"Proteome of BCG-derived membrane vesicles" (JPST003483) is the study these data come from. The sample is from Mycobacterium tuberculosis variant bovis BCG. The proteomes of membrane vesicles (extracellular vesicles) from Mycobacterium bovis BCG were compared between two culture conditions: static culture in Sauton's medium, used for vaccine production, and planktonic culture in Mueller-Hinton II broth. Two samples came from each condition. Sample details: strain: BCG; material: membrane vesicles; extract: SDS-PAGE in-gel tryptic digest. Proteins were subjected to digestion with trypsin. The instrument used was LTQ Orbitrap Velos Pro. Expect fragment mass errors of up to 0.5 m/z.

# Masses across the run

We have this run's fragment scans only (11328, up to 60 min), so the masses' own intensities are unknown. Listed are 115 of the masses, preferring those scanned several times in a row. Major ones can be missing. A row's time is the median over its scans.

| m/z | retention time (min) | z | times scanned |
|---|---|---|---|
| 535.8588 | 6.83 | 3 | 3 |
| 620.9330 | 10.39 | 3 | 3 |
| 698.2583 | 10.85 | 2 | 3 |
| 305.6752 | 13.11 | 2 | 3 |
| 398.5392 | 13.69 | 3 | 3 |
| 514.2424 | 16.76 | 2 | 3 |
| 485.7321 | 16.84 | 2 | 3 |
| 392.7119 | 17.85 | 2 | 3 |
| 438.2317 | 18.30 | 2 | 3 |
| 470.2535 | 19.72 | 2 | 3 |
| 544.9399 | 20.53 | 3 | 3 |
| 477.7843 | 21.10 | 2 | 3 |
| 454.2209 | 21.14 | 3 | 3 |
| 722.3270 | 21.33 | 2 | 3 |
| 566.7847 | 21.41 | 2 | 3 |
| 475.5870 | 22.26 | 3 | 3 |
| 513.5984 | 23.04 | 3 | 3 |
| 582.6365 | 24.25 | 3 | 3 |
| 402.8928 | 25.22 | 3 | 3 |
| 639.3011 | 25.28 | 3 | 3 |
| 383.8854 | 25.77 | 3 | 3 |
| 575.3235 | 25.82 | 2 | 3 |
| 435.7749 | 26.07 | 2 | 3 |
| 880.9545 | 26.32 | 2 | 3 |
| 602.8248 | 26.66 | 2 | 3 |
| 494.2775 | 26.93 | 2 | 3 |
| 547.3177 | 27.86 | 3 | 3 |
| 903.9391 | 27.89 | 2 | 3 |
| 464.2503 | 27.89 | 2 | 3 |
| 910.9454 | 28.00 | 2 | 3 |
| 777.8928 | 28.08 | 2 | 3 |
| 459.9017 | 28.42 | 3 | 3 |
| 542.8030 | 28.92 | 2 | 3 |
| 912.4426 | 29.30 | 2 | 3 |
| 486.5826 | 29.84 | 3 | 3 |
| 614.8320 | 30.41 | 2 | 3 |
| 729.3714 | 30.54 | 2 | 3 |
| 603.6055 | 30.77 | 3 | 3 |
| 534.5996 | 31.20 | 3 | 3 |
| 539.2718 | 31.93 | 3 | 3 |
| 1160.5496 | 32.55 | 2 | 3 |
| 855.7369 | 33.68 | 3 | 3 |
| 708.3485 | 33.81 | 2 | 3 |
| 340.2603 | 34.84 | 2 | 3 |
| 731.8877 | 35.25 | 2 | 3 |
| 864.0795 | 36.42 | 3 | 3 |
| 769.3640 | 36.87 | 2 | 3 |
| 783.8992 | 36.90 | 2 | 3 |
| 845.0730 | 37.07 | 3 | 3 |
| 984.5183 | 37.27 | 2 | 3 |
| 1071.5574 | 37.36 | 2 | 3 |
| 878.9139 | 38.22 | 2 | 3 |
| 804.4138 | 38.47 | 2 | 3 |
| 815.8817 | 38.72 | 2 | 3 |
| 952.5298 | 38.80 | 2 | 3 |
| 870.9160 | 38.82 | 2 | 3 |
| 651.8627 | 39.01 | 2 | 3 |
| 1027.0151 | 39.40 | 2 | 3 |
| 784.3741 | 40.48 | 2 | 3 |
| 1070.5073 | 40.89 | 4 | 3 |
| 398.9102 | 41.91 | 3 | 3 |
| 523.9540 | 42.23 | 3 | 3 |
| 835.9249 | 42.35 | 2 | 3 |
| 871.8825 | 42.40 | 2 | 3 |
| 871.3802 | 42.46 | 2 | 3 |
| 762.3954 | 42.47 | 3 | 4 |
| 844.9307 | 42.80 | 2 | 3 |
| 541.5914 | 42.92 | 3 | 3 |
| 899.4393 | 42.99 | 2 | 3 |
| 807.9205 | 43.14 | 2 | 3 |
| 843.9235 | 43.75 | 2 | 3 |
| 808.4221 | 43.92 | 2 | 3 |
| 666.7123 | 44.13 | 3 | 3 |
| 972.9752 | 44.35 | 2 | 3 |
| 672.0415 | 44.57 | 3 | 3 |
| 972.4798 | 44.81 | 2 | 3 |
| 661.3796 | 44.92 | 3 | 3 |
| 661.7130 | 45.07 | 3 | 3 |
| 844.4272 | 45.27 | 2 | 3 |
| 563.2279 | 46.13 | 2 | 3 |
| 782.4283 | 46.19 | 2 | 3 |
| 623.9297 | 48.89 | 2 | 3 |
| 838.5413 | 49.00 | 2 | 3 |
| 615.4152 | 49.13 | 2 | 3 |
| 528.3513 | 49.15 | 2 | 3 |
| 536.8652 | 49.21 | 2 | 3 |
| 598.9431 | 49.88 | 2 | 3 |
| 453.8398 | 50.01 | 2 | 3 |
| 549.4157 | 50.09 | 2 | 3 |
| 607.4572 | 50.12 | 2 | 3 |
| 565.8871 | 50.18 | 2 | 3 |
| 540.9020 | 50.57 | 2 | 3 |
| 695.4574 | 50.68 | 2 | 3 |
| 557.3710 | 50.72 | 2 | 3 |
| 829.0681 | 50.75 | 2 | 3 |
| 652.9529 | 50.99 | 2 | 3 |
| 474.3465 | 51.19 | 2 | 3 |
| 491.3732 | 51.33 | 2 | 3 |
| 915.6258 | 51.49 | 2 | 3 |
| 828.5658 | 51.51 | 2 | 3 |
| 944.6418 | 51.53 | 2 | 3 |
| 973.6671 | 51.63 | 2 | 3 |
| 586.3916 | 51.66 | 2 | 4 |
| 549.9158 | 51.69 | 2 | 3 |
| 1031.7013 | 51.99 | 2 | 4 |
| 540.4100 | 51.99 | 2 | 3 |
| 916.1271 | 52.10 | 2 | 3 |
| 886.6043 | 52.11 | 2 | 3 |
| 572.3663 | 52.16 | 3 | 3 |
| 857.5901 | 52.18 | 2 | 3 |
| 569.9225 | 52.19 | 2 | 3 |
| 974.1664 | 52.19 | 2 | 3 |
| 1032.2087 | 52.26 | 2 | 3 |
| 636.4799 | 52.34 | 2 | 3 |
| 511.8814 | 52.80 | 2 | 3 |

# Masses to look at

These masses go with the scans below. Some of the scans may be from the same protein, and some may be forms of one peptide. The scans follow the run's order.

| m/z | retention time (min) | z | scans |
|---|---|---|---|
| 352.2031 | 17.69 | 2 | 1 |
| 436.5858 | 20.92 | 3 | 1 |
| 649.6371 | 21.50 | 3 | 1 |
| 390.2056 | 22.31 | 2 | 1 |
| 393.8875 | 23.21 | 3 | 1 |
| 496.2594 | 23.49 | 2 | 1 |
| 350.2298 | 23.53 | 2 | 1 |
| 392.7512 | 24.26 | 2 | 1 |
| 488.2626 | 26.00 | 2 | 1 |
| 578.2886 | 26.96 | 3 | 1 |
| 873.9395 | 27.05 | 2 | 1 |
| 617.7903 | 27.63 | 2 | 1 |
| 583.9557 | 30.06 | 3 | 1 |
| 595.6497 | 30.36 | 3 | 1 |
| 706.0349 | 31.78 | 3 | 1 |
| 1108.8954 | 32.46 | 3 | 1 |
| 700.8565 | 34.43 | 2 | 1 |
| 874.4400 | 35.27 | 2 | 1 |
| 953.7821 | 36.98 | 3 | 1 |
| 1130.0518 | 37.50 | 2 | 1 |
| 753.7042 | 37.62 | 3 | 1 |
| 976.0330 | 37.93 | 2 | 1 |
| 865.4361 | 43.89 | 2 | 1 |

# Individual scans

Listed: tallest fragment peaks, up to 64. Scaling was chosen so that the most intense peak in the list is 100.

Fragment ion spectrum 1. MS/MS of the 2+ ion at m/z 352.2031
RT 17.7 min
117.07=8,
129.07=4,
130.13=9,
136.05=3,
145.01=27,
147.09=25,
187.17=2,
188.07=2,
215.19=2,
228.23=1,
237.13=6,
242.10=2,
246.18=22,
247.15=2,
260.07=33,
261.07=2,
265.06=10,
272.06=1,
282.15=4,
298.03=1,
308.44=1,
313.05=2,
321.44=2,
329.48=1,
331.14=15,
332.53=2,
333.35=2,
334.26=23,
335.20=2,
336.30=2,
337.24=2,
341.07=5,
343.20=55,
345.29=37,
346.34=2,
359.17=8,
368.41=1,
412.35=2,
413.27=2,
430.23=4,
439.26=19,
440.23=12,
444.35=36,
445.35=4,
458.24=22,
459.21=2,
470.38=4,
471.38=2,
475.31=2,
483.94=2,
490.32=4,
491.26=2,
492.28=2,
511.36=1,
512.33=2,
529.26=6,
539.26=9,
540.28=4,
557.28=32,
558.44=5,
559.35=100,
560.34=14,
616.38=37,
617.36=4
Rank 1: SGDVVVK 0.99
Explained peaks: y5 559.35; parent-18^2+ 343.20; y6 616.38; y3 345.29; y4 444.35; b3 260.07; b6 557.28; b2 145.01; y1 147.09; b5 458.24; y2 246.18; a4 331.14; y5 13C 560.34; y1-17 130.13; b6-18 539.26; b4 359.17; a2 117.07; a6 529.26; b6 13C 558.44; b4-18 341.07; y1-18 129.07; y4 13C 445.35; a5 430.23; y6 13C 617.36; b5 13C 459.21

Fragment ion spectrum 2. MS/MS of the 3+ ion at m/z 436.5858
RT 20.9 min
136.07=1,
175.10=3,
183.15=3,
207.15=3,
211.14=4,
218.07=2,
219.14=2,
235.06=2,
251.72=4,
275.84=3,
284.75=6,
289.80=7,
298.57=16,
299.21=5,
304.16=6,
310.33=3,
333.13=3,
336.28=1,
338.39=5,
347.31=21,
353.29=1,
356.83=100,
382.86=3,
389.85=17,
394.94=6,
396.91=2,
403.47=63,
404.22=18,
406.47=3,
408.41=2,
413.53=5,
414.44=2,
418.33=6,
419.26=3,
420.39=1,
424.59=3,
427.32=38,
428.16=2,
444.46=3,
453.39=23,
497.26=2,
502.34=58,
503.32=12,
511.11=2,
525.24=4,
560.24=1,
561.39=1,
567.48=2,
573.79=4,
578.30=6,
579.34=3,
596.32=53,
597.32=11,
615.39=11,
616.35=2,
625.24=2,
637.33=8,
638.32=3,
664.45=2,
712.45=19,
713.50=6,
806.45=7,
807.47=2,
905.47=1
Rank 1: KSHGSVPIVVER 0.99
Explained peaks: y6^2+ 356.83; b8^2+ or y3 403.47; y4 502.34; b6 596.32; b9^2+ 453.39; b7^2+ 347.31; y6 712.45; b6^2+ 298.57; y4 13C 503.32; b6 13C 597.32; y5 615.39; b8 806.45; y2 304.16; b6-18 578.30; y6 13C 713.50; y4^2+ 251.72; y7^2+ 406.47; y1 175.10; b8 13C 807.47; y5 13C 616.35; b5 497.26

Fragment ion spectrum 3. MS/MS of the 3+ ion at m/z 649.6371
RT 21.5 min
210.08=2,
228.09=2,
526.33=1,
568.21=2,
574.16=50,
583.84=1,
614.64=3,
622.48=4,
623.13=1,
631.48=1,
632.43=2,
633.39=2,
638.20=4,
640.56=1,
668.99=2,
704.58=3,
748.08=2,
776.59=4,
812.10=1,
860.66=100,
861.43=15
Rank 1: QVPAGSAGIDM[Oxidation]DDDERVR 0.99
Explained peaks: y16^2+ 860.66; y16^3+ 574.16; y14^2+ 776.59; y12^2+ 704.58; b2-18 210.08; y11^2+ 668.99

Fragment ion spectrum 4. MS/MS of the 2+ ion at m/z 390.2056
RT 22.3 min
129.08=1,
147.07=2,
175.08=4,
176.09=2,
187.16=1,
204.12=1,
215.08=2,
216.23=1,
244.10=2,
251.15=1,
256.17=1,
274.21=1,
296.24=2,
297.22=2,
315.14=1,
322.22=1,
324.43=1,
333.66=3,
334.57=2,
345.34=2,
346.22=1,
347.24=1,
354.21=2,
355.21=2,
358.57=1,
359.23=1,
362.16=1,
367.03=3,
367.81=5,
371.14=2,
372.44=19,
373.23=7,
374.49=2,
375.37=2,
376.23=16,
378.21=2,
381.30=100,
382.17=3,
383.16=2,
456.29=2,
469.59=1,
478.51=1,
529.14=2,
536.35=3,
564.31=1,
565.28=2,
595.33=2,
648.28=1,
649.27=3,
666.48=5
Rank 1: unassigned

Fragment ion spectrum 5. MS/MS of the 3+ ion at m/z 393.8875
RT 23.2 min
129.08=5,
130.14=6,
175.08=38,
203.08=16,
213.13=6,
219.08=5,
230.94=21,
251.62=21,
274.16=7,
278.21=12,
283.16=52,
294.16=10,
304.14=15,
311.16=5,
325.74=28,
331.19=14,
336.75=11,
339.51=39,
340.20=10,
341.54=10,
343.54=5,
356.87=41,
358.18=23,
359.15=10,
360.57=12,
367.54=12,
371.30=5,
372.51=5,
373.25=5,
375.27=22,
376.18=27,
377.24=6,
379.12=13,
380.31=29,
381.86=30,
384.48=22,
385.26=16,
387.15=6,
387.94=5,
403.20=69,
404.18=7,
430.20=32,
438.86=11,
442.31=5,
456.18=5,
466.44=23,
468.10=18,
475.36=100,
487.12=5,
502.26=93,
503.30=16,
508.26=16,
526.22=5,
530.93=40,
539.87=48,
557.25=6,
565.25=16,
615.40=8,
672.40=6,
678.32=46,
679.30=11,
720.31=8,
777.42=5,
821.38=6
Against scan 2, the neutral mass is about 128.09 Da lighter. The peaks in common include scan 2's y1, y2, y4, y4^2+, y5 and y6^2+. Shifted by that mass, divided by the ion's charge: scan 2's b6 to 468.10 (b5 here), b7^2+ to 283.16 (b6^2+ here), b8 to 678.32 (b7 here).
Rank 1: SHGSVPIVVER 0.99
Explained peaks: y4 502.26; y3 403.20; b6^2+ 283.16; b7 678.32; y6^2+ 356.87; b7^2+ 339.51; y1 175.08; b8-18^2+ 380.31; y4^2+ 251.62; b5 468.10; b6 565.25; y2 304.14; b9^2+ 438.86; b7 13C 679.30; y5 615.40; y3 13C 404.18; b6-18^2+ 274.16; b8 777.42

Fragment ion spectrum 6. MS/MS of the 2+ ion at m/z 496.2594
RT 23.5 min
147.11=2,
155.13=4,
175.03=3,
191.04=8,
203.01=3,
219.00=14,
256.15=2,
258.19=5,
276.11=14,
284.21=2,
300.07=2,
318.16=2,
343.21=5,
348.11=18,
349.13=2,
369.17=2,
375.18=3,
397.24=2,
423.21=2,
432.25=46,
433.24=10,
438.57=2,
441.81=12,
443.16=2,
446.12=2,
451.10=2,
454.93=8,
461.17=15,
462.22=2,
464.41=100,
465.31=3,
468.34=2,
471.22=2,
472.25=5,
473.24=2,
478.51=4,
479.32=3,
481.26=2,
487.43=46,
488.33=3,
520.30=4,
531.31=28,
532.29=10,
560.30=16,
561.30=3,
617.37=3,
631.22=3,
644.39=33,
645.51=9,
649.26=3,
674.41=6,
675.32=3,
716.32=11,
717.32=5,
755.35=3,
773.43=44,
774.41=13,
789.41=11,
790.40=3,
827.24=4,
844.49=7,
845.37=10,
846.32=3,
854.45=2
Rank 1: M[Oxidation]AELVGVEK 0.99
Explained peaks: parent-18^2+ 487.43; y4 432.25; y7 773.43; y6 644.39; y5 531.31; b3 348.11; b5 560.30; b4 461.17; b2 219.00; y2 276.11; y7 13C 774.41; b7 716.32; b8 845.37; y5 13C 532.29; y4 13C 433.24; y6 13C 645.51; a2 191.04; y8 844.49; b7 13C 717.32; y2-18 258.19; b5 13C 561.30; y7-18 755.35; y3 375.18; b8 13C 846.32; b6 617.37; b4 13C 462.22; b4-18 443.16; y1 147.11

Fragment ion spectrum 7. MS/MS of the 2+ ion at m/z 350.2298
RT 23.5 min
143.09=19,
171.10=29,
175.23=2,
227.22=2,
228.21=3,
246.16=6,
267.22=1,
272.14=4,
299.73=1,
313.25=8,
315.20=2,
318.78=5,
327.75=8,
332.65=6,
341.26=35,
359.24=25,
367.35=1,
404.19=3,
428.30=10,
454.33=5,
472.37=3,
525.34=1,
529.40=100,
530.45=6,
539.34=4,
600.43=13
Rank 1: VAGLIAR 0.99
Explained peaks: y5 529.40; b2 171.10; y3 359.24; a2 143.09; y6 600.43; a4 313.25; y5 13C 530.45; y2 246.16; b5 454.33; y4 472.37; y1 175.23; b6 525.34

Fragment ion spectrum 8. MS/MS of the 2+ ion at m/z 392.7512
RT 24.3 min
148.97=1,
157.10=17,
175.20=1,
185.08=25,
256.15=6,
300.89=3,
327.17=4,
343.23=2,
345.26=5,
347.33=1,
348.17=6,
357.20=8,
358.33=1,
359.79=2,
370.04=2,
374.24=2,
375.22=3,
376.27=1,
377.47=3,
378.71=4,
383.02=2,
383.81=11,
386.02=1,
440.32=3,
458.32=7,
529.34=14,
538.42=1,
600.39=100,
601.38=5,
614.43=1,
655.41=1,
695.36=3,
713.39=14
Rank 1: ALAALPTK 0.99
Explained peaks: y6 600.39; b2 185.08; a2 157.10; y5 529.34; y7 713.39; parent-18^2+ 383.81; y7^2+ 357.20; y4 458.32; b3 256.15; y6 13C 601.38; y3 345.26; y7-18 695.36; y6^2+ 300.89

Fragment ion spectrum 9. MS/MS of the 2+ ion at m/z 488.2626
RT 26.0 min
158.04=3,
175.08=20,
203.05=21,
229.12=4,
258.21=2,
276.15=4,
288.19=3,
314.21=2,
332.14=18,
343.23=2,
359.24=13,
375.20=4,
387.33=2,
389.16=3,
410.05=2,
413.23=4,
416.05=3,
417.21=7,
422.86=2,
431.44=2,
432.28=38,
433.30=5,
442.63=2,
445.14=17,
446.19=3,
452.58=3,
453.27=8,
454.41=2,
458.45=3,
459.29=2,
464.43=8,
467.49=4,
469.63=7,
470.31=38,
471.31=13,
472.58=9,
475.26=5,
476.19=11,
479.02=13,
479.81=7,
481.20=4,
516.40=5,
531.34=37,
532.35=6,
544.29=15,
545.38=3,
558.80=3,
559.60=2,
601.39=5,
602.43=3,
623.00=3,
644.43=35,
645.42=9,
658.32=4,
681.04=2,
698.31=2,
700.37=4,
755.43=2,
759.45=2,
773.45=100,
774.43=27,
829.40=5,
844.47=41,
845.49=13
Relative to scan 6, the neutral mass is about 15.99 Da lighter. Recurring here: that scan's y2, y3, y4, y5, y6, y7 and y8. Shifted by that mass: that scan's b2 to 203.05, b3 to 332.14, b4 to 445.14, b5 to 544.29, b6 to 601.39.
Rank 1: MAELVGVEK 0.99
Explained peaks: y7 773.45; y8 844.47; y4 432.28; y5 531.34; y6 644.43; y7 13C 774.43; b2 203.05; a2 175.08; b3 332.14; b4 445.14; b5 544.29; y8 13C 845.49; parent-18^2+ 479.02; y6 13C 645.42; a4 417.21; y5 13C 532.35; b8 829.40; b6 601.39; y4 13C 433.30; y2 276.15; y3 375.20; b7 700.37; b5 13C 545.38; b4 13C 446.19; y7-18 755.43; y2-18 258.21

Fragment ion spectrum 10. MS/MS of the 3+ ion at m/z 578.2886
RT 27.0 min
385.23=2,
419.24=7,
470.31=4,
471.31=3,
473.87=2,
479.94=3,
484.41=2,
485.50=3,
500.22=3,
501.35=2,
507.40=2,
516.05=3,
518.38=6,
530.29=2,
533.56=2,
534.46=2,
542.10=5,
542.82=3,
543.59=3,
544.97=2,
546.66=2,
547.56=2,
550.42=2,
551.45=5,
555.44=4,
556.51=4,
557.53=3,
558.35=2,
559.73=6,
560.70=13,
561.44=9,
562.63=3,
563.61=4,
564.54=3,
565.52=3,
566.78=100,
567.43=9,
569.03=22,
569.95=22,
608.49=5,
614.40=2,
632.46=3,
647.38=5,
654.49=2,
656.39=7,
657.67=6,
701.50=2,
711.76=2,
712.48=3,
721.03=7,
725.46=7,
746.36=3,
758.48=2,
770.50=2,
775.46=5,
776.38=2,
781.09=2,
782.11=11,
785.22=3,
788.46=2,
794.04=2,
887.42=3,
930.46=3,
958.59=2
Rank 1: AVIGETGC[Carbamidomethyl]VAQEVSQGK 0.90
Explained peaks: y15^2+ 782.11; y4 419.24; y5 518.38; y6 647.38; y7 775.46; b5 470.31; b9 887.42; b8 788.46; b10 958.59; y7 13C 776.38

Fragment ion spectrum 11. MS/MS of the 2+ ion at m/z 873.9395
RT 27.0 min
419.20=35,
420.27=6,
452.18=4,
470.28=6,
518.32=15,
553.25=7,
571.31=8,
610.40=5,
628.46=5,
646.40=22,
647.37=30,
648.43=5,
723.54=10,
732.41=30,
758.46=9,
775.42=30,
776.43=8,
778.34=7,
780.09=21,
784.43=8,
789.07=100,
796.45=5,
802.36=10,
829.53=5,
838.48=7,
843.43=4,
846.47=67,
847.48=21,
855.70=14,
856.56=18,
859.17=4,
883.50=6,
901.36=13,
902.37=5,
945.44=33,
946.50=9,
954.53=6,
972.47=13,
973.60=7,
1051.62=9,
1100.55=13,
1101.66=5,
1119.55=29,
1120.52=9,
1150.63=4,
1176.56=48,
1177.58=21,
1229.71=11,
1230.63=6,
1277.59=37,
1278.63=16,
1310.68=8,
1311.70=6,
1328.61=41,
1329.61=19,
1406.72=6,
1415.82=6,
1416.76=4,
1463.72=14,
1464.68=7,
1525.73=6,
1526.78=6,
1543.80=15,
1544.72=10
Against scan 10, this peptide measures about 14.02 Da heavier. Shared peaks include scan 10's b5, y4, y5, y6 and y7. Shifted by that mass, divided by the ion's charge: that scan's b8 to 802.36, b9 to 901.36, b10 to 972.47, y15^2+ to 789.07.
Rank 1: AVIGETGC[Propionamide]VAQEVSQGK 0.90
Explained peaks: y15^2+ 789.07; y8 846.47; y11 1176.56; b13 1328.61; y12 1277.59; y4 419.20; y9 945.44; y14^2+ 732.41; y6 647.37; y7 775.42; y10 1119.55; y15-18^2+ 780.09; y11 13C 1177.58; y8 13C 847.48; b13 13C 1329.61; y12 13C 1278.63; b15 1543.80; y5 518.32; y14 1463.72; b9 901.36; b10 972.47; b11 1100.55; b12 1229.71; y14-18^2+ 723.54; b8 802.36; b15 13C 1544.72; y10 13C 1120.52; y9 13C 946.50; y7-17 758.46; b8-18 784.43; b13-18 1310.68; y7 13C 776.43; b6 571.31; y16^2+ 838.48; y14 13C 1464.68; b10 13C 973.60; b6-18 553.25; b10-18 954.53; b15-18 1525.73; b9-18 883.50; b5 470.28; b12 13C 1230.63; y4 13C 420.27; b14 1415.82; y13 1406.72; b7 628.46; y6 13C 648.43; b9 13C 902.37; b7-18 610.40; b14 13C 1416.76; b5-18 452.18

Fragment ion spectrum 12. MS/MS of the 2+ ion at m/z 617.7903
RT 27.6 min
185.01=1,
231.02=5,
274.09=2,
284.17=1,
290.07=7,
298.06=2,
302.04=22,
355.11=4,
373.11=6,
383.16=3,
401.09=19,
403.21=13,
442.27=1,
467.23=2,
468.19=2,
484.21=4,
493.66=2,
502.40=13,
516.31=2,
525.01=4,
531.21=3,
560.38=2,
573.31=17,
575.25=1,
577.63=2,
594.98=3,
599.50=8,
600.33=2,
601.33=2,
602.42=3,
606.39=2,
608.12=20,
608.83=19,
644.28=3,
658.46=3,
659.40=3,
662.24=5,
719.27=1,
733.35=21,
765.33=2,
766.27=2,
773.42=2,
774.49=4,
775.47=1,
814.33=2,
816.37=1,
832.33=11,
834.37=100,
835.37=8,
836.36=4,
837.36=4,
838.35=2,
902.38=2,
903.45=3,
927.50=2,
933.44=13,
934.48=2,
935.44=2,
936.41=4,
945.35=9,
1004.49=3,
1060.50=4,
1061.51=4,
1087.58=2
Rank 1: DDAVTC[Carbamidomethyl]GLIDR 0.99
Explained peaks: y7 834.37; b3 302.04; y6 733.35; b4 401.09; parent-18^2+ 608.83; y5 573.31; y8 933.44; y3 403.21; b8 832.33; b9 945.35; y7 13C 835.37; y2 290.07; a4 373.11; b6 662.24; b2 231.02; b10 1060.50; b5-18 484.21; b6-18 644.28; y9 1004.49; b4-18 383.16; b8-18 814.33; a3 274.09; y4 516.31; y8 13C 934.48; b7 719.27

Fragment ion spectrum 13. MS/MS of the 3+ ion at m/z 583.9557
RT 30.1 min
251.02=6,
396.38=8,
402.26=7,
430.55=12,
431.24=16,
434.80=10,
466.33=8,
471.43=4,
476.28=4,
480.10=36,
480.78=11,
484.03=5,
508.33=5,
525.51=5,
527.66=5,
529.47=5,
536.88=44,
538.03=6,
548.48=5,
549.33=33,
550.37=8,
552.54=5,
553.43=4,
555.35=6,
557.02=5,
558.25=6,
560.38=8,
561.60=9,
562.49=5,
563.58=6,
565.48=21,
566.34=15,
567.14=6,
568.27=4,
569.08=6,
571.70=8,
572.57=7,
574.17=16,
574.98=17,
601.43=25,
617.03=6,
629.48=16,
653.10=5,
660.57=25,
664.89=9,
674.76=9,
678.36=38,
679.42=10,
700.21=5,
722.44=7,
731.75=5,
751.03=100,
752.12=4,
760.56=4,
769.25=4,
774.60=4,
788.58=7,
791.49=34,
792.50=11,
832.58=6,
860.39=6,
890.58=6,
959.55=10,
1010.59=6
Rank 1: HHGVPN[Deamidated]GC[Carbamidomethyl]VLEFNLR 0.95
Explained peaks: b10^2+ 536.88; y5 678.36; b9^2+ 480.10; y6 791.49; y4 549.33; y11^2+ 660.57; b11^2+ 601.43; b4 431.24; b8^2+ 430.55; y6 13C 792.50; b9 959.55; y5 13C 679.42; b12^2+ 674.76; y6^2+ 396.38; y4 13C 550.37; b14^2+ 788.58; y3 402.26; b8 860.39; y7 890.58

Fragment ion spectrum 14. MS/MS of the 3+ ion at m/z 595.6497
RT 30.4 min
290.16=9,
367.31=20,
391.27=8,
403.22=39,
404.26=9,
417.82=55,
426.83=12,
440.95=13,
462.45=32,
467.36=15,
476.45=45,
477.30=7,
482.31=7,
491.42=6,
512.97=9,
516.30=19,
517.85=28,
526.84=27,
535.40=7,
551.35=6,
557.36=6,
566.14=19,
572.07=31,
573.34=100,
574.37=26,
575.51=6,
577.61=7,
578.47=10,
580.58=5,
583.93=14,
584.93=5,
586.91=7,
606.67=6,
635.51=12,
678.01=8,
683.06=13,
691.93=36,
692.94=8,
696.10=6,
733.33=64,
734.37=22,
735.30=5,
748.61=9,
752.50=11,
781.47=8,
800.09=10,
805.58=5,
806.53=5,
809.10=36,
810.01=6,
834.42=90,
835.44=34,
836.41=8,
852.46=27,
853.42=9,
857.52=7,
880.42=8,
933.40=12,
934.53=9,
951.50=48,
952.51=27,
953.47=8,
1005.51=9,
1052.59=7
Relative to scan 12, the neutral mass is about 550.36 Da heavier. Shared peaks include that scan's y2, y3, y4, y5, y6, y7 and y8. Shifted by that mass: scan 12's b2 to 781.47 (b7 here), b3 to 852.46 (b8 here), b4 to 951.50 (b9 here).
Rank 1: APLLRDDAVTC[Carbamidomethyl]GLIDR 0.99
Explained peaks: y5 573.34; y7 834.42; y6 733.33; y7^2+ or b8-18^2+ 417.82; b9 951.50; b9^2+ 476.45; y3 403.22; b13^2+ 691.93; y14^2+ 809.10; y7 13C 835.44; y15^3+ 572.07; b10-18^2+ 517.85; b8 852.46; b10^2+ 526.84; b9 13C 952.51; y5 13C 574.37; y6 13C 734.37; a4 or y6^2+ 367.31; y4 516.30; y8^2+ or b9-18^2+ 467.36; b13-18^2+ 683.06; b8^2+ 426.83; b12^2+ 635.51; y8 933.40; y13^2+ 752.50; y14-18^2+ 800.09; b14^2+ 748.61; y2 290.16; y3 13C 404.26; y8 13C 934.53; b8 13C 853.42; b7 781.47; b7^2+ 391.27; b10 1052.59; y15^2+ 857.52; b5 551.35; y12^2+ 696.10

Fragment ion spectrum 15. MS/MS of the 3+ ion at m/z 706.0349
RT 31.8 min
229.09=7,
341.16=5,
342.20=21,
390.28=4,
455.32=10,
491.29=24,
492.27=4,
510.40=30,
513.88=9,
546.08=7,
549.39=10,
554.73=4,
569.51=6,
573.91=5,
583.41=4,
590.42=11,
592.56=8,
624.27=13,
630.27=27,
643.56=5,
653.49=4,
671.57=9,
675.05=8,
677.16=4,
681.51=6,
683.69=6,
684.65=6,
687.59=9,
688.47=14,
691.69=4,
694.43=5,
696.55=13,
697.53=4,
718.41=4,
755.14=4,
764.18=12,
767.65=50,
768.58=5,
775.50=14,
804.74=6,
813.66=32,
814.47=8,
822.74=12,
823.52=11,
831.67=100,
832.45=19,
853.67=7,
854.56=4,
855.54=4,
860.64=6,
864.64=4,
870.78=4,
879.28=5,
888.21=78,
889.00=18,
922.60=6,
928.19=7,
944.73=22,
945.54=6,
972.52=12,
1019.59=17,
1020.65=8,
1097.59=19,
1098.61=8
Rank 1: DLLLQDGDRAPFGQVTQSR 0.99
Explained peaks: y15^2+ 831.67; y16^2+ 888.21; y14^2+ 767.65; b15^2+ 813.66; y9^2+ 510.40; y17^3+ 630.27; y4 491.29; y17^2+ 944.73; b3 342.20; b10 1097.59; y9 1019.59; y7 775.50; y11^2+ or y17-18^3+ 624.27; b14^2+ 764.18; y5 590.42; b4 455.32; b10^2+ 549.39; b9^2+ 513.88; b12^2+ 671.57; b10 13C 1098.61; y9 13C 1020.65; b17^2+ 928.19; b2 229.09; y8 922.60; y4 13C 492.27; y6 718.41; b5 583.41; y3 390.28

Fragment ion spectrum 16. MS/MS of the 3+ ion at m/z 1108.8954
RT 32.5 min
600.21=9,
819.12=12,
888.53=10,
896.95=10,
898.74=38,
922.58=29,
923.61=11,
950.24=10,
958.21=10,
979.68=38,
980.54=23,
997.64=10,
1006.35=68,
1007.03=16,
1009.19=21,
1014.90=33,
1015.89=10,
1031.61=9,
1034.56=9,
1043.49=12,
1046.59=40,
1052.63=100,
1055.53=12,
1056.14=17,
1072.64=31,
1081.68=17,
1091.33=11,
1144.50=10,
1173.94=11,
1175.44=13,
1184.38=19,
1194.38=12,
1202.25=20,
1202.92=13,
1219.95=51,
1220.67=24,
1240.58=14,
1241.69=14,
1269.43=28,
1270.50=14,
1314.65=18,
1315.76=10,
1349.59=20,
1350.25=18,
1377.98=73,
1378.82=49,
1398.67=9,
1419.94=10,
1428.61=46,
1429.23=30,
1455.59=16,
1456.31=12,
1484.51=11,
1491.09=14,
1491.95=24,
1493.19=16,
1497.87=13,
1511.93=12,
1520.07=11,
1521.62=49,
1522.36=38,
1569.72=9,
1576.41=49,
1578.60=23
Rank 1: AVIGETGC[Carbamidomethyl]VAQEVSQGKLEQC[Carbamidomethyl]TGPGPAALAGIR 0.99
Explained peaks: y31^3+ 1052.63; y27^2+ 1377.98; y20^2+ 1006.35; y24^2+ 1219.95; y30^2+ 1521.62; y28^2+ 1428.61; y18^2+ 898.74; y11 979.68; y30^3+ 1014.90; y10 922.58; y25^2+ 1269.43; y11 13C 980.54; y26^2+ 1349.59; b23^2+ 1202.25; y23^2+ 1184.38; b13 1314.65; b29^2+ 1455.59; b24-18^2+ 1241.69; y13 1240.58; b30^2+ 1491.09; y15 1497.87; y21^2+ 1055.53; b20^2+ 1043.49; y10 13C 923.61; b22^2+ 1173.94; b13 13C 1315.76; b28^2+ 1398.67

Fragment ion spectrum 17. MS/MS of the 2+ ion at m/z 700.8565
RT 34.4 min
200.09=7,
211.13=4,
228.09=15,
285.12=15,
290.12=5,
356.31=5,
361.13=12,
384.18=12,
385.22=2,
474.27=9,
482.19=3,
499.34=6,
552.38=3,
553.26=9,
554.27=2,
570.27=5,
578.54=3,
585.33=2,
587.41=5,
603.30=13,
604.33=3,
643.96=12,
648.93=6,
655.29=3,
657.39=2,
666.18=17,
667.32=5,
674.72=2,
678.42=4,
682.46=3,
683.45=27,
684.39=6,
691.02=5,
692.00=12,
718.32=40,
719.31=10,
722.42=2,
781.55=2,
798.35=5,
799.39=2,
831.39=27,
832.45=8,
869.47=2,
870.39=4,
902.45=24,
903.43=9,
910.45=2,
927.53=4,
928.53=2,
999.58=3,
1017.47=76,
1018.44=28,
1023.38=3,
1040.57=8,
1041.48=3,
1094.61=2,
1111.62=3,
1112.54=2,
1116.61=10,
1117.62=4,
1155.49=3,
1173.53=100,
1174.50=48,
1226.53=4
Rank 1: NIGVDALDELADR 0.99
Explained peaks: y11 1173.53; y9 1017.47; y11 13C 1174.50; y6 718.32; y9 13C 1018.44; b7 683.45; y7 831.39; y8 902.45; b3 285.12; b2 228.09; y5 603.30; y3 361.13; b4 384.18; y12^2+ 643.96; parent-18^2+ 692.00; y10 1116.61; y6 13C 719.31; y4 474.27; b6-17 553.26; y8 13C 903.43; b10 1040.57; y7 13C 832.45; a2 200.09; b5 499.34; b7 13C 684.39; b8 798.35; a4 356.31; y2 290.12; b6 570.27; y11^2+ 587.41; y10 13C 1117.62; b12 1226.53; b2-17 211.13; b9 927.53; b11 1111.62; y11-18 1155.49; b5-17 482.19; b10 13C 1041.48; y5 13C 604.33; y9-18 999.58; b6-18 552.38; b10-17 1023.38; b9-17 910.45; b8 13C 799.39; b11 13C 1112.54; b11-17 1094.61; b6-17 13C 554.27; y5-18 585.33; b4 13C 385.22; b9 13C 928.53

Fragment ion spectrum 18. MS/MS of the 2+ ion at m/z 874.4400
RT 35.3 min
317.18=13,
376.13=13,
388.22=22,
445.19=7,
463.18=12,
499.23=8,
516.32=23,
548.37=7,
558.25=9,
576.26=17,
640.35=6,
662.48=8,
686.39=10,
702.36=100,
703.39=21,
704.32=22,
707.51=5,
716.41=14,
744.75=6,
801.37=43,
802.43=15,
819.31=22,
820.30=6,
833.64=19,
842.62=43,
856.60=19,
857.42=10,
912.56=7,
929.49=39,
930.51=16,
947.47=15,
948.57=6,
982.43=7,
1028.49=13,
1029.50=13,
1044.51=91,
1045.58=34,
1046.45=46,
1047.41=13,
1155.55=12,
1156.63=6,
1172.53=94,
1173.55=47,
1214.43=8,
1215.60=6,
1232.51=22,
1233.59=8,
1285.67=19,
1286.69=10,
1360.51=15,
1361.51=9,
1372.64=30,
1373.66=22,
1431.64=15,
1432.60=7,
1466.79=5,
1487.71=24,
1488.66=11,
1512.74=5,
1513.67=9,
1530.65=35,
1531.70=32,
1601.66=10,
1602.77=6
Rank 1: M[Oxidation]LDSLQDQVWQAVAK 0.99
Explained peaks: y6 702.36; y10 1172.53; y9 1044.51; y10 13C 1173.55; b9 1046.45; y7 801.37; y8 929.49; b13 1530.65; y9 13C 1045.58; b13 13C 1531.70; y12 1372.64; y13 1487.71; y5 516.32; b7 819.31; b6 704.32; b10 1232.51; y12 13C 1373.66; y4 388.22; y6 13C 703.39; y11 1285.67; b5 576.26; y8 13C 930.51; y7 13C 802.43; b8 947.47; b11 1360.51; b12 1431.64; b9 13C 1047.41; b9-17 1029.50; b9-18 1028.49; b3 376.13; y3 317.18; y10-17 1155.55; b4 463.18; y13 13C 1488.66; y11 13C 1286.69; b14 1601.66; b6-18 686.39; b11 13C 1361.51; b5-18 558.25; b13-17 1513.67; b10-18 1214.43; y5-17 499.23; b10 13C 1233.59; b4-18 445.19; b12 13C 1432.60; a5 548.37; y8-17 912.56; b8 13C 948.57; b14 13C 1602.77; b7 13C 820.30; y10-17 13C 1156.63; b13-18 1512.74

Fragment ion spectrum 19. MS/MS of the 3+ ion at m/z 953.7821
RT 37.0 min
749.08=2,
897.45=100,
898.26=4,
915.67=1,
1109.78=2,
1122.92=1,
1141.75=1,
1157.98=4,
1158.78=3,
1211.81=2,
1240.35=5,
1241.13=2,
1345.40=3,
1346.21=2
Rank 1: AVPLGGFC[Carbamidomethyl]DIAGMTPVEELDPDERDR 0.60
Explained peaks: y24^3+ 897.45; y22^2+ 1240.35; y24^2+ 1345.40

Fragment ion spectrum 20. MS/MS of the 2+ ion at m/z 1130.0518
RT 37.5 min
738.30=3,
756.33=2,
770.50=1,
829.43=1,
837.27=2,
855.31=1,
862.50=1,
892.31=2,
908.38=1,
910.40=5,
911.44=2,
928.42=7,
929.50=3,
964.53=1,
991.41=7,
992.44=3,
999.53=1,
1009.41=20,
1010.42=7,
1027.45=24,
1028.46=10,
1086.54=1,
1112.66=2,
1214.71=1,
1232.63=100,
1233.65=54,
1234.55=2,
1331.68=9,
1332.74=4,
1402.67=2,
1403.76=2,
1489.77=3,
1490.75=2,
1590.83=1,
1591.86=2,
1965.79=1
Rank 1: VGDSYFTSAVPPEC[Carbamidomethyl]SAALLFK 0.90
Explained peaks: y11 1232.63; y11 13C 1233.65; b10 1027.45; b10-18 1009.41; b10 13C 1028.46; y12 1331.68; b10-18 13C 1010.42; b9 928.42; b9-18 910.40; y14 1489.77; b9 13C 929.50; y13 1402.67; y14 13C 1490.75; y13 13C 1403.76; b9-18 13C 911.44

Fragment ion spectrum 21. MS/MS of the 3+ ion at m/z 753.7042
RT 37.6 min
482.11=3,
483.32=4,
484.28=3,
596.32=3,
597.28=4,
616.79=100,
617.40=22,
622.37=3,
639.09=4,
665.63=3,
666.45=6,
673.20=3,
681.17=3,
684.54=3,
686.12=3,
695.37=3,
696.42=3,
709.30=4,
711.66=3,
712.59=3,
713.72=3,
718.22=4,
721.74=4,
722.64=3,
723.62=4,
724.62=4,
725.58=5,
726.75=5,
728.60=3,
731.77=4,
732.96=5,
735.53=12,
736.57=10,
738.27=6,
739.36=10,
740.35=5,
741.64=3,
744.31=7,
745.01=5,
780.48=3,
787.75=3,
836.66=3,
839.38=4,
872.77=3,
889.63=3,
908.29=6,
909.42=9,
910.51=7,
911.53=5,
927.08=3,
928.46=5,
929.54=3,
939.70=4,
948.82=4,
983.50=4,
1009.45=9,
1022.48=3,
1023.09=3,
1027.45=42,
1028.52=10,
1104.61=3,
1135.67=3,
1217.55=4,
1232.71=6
Same neutral mass as scan 20, at another charge and at about the same time. Recurring here: scan 20's b9, b10 and y11.
Rank 1: VGDSYFTSAVPPEC[Carbamidomethyl]SAALLFK 0.90
Explained peaks: y11^2+ 616.79; b10 1027.45; b10 13C 1028.52; y8 909.42; b10-18 1009.45; y11 1232.71; b9 928.46; b8-18 839.38; y10 1135.67; b9 13C 929.54

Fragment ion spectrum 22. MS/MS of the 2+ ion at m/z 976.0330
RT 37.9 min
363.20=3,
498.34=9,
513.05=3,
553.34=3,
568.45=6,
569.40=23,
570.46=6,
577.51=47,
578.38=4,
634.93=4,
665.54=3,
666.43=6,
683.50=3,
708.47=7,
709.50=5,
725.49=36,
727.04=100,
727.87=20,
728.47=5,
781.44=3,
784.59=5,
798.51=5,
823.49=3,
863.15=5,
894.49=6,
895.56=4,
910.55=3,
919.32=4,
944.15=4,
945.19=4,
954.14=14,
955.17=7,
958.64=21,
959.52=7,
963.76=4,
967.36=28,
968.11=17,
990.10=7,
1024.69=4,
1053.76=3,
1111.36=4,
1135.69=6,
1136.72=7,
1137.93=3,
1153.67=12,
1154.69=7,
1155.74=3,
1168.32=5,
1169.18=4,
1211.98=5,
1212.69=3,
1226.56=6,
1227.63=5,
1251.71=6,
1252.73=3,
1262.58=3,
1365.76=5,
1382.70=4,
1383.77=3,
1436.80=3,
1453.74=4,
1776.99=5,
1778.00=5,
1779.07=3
Against scan 17, the neutral mass is about 550.35 Da heavier. The peaks in common include scan 17's b7, b8 and b12. Moved by the same mass: that scan's y4 to 1024.69 (y9 here), y5 to 1153.67 (y10 here).
Rank 1: NIGVDALDELADRAPLLR 0.99
Explained peaks: y13^2+ 727.04; y10^2+ 577.51; y6 725.49; parent-18^2+ 967.36; y5 569.40; y10 1153.67; y4 498.34; y6-17 708.47; y10-17 1136.72; y10 13C 1154.69; y8-17 894.49; y5 13C 570.46; b12 1226.56; y11-17 1251.71; b7-17 666.43; y10-18 1135.69; y14^2+ 784.59; b12 13C 1227.63; b8 798.51; b17 13C 1778.00; b17 1776.99; b13-17 1365.76; b14 1453.74; y11^2+ 634.93; y9 1024.69; b13 1382.70; y8-17 13C 895.56; b7 683.50; b13 13C 1383.77; y7-17 823.49; b6-17 553.34; b8-17 781.44; b14-17 1436.80; y11-17 13C 1252.73

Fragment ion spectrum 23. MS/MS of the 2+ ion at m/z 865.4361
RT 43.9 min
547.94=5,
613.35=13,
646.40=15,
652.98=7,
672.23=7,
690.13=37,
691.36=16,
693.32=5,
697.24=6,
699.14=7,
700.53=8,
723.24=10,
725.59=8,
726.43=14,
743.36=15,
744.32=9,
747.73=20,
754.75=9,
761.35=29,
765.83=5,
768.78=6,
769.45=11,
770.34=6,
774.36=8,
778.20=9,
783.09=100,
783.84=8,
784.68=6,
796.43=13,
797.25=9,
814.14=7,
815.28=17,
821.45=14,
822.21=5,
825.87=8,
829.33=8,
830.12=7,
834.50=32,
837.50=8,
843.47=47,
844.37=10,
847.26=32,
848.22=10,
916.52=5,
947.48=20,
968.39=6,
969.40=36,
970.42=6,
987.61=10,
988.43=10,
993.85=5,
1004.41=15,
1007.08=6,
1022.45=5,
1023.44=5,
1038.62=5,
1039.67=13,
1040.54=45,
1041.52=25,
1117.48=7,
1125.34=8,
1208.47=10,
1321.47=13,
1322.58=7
Rank 1: not identified

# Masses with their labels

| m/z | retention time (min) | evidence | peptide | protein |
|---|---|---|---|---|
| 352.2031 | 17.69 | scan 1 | SGDVVVK | rip1 |
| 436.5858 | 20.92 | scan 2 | KSHGSVPIVVER | rip1 |
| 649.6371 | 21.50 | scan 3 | QVPAGSAGIDM[Oxidation]DDDERVR | DoxX family protein (A0AB73YLC8) |
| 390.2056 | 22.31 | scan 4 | no label | - |
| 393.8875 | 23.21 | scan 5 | SHGSVPIVVER | rip1 |
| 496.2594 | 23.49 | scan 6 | M[Oxidation]AELVGVEK | sppA |
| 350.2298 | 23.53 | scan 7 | VAGLIAR | sppA |
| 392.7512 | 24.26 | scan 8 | ALAALPTK | rip1 |
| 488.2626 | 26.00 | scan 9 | MAELVGVEK | sppA |
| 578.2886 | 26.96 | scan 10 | AVIGETGC[Carbamidomethyl]VAQEVSQGK | rip1 |
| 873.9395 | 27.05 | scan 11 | AVIGETGC[Propionamide]VAQEVSQGK | rip1 |
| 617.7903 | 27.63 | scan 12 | DDAVTC[Carbamidomethyl]GLIDR | sppA |
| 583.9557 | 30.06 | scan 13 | HHGVPN[Deamidated]GC[Carbamidomethyl]VLEFNLR | sppA |
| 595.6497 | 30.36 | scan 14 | APLLRDDAVTC[Carbamidomethyl]GLIDR | sppA |
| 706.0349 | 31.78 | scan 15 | DLLLQDGDRAPFGQVTQSR | lprH |
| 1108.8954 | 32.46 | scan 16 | AVIGETGC[Carbamidomethyl]VAQEVSQGKLEQC[Carbamidomethyl]TGPGPAALAGIR | rip1 |
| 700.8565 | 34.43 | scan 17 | NIGVDALDELADR | sppA |
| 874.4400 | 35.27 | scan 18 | M[Oxidation]LDSLQDQVWQAVAK | sppA |
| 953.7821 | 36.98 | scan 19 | AVPLGGFC[Carbamidomethyl]DIAGMTPVEELDPDERDR (uncertain) | rip1, if the peptide is right |
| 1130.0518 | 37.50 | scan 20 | VGDSYFTSAVPPEC[Carbamidomethyl]SAALLFK | lprH |
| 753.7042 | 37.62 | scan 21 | VGDSYFTSAVPPEC[Carbamidomethyl]SAALLFK | lprH |
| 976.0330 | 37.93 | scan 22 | NIGVDALDELADRAPLLR | sppA |
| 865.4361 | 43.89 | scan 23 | no label | - |

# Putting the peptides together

- Scans 1, 2, 5, 8, 10, 11 and 16: 6 peptides of Zinc metalloprotease Rip1 (rip1, P9WHS3). These scans cover residues 133-172, 190-201 and 270-277 of its 404 residues. Scan 19 may belong here too.
- Scans 6, 7, 9, 12, 13, 14, 17, 18 and 22: 8 peptides of Possible protease IV SppA (Endopeptidase IV) (Signal peptide peptidase) (sppA, P95072). These scans cover residues 49-63, 103-109, 220-234, 237-265 and 276-284 of its 623 residues.
- Scans 15, 20 and 21: 2 peptides of Putative lipoprotein LprH (lprH, P9WK43). These scans cover residues 57-96 of its 228 residues.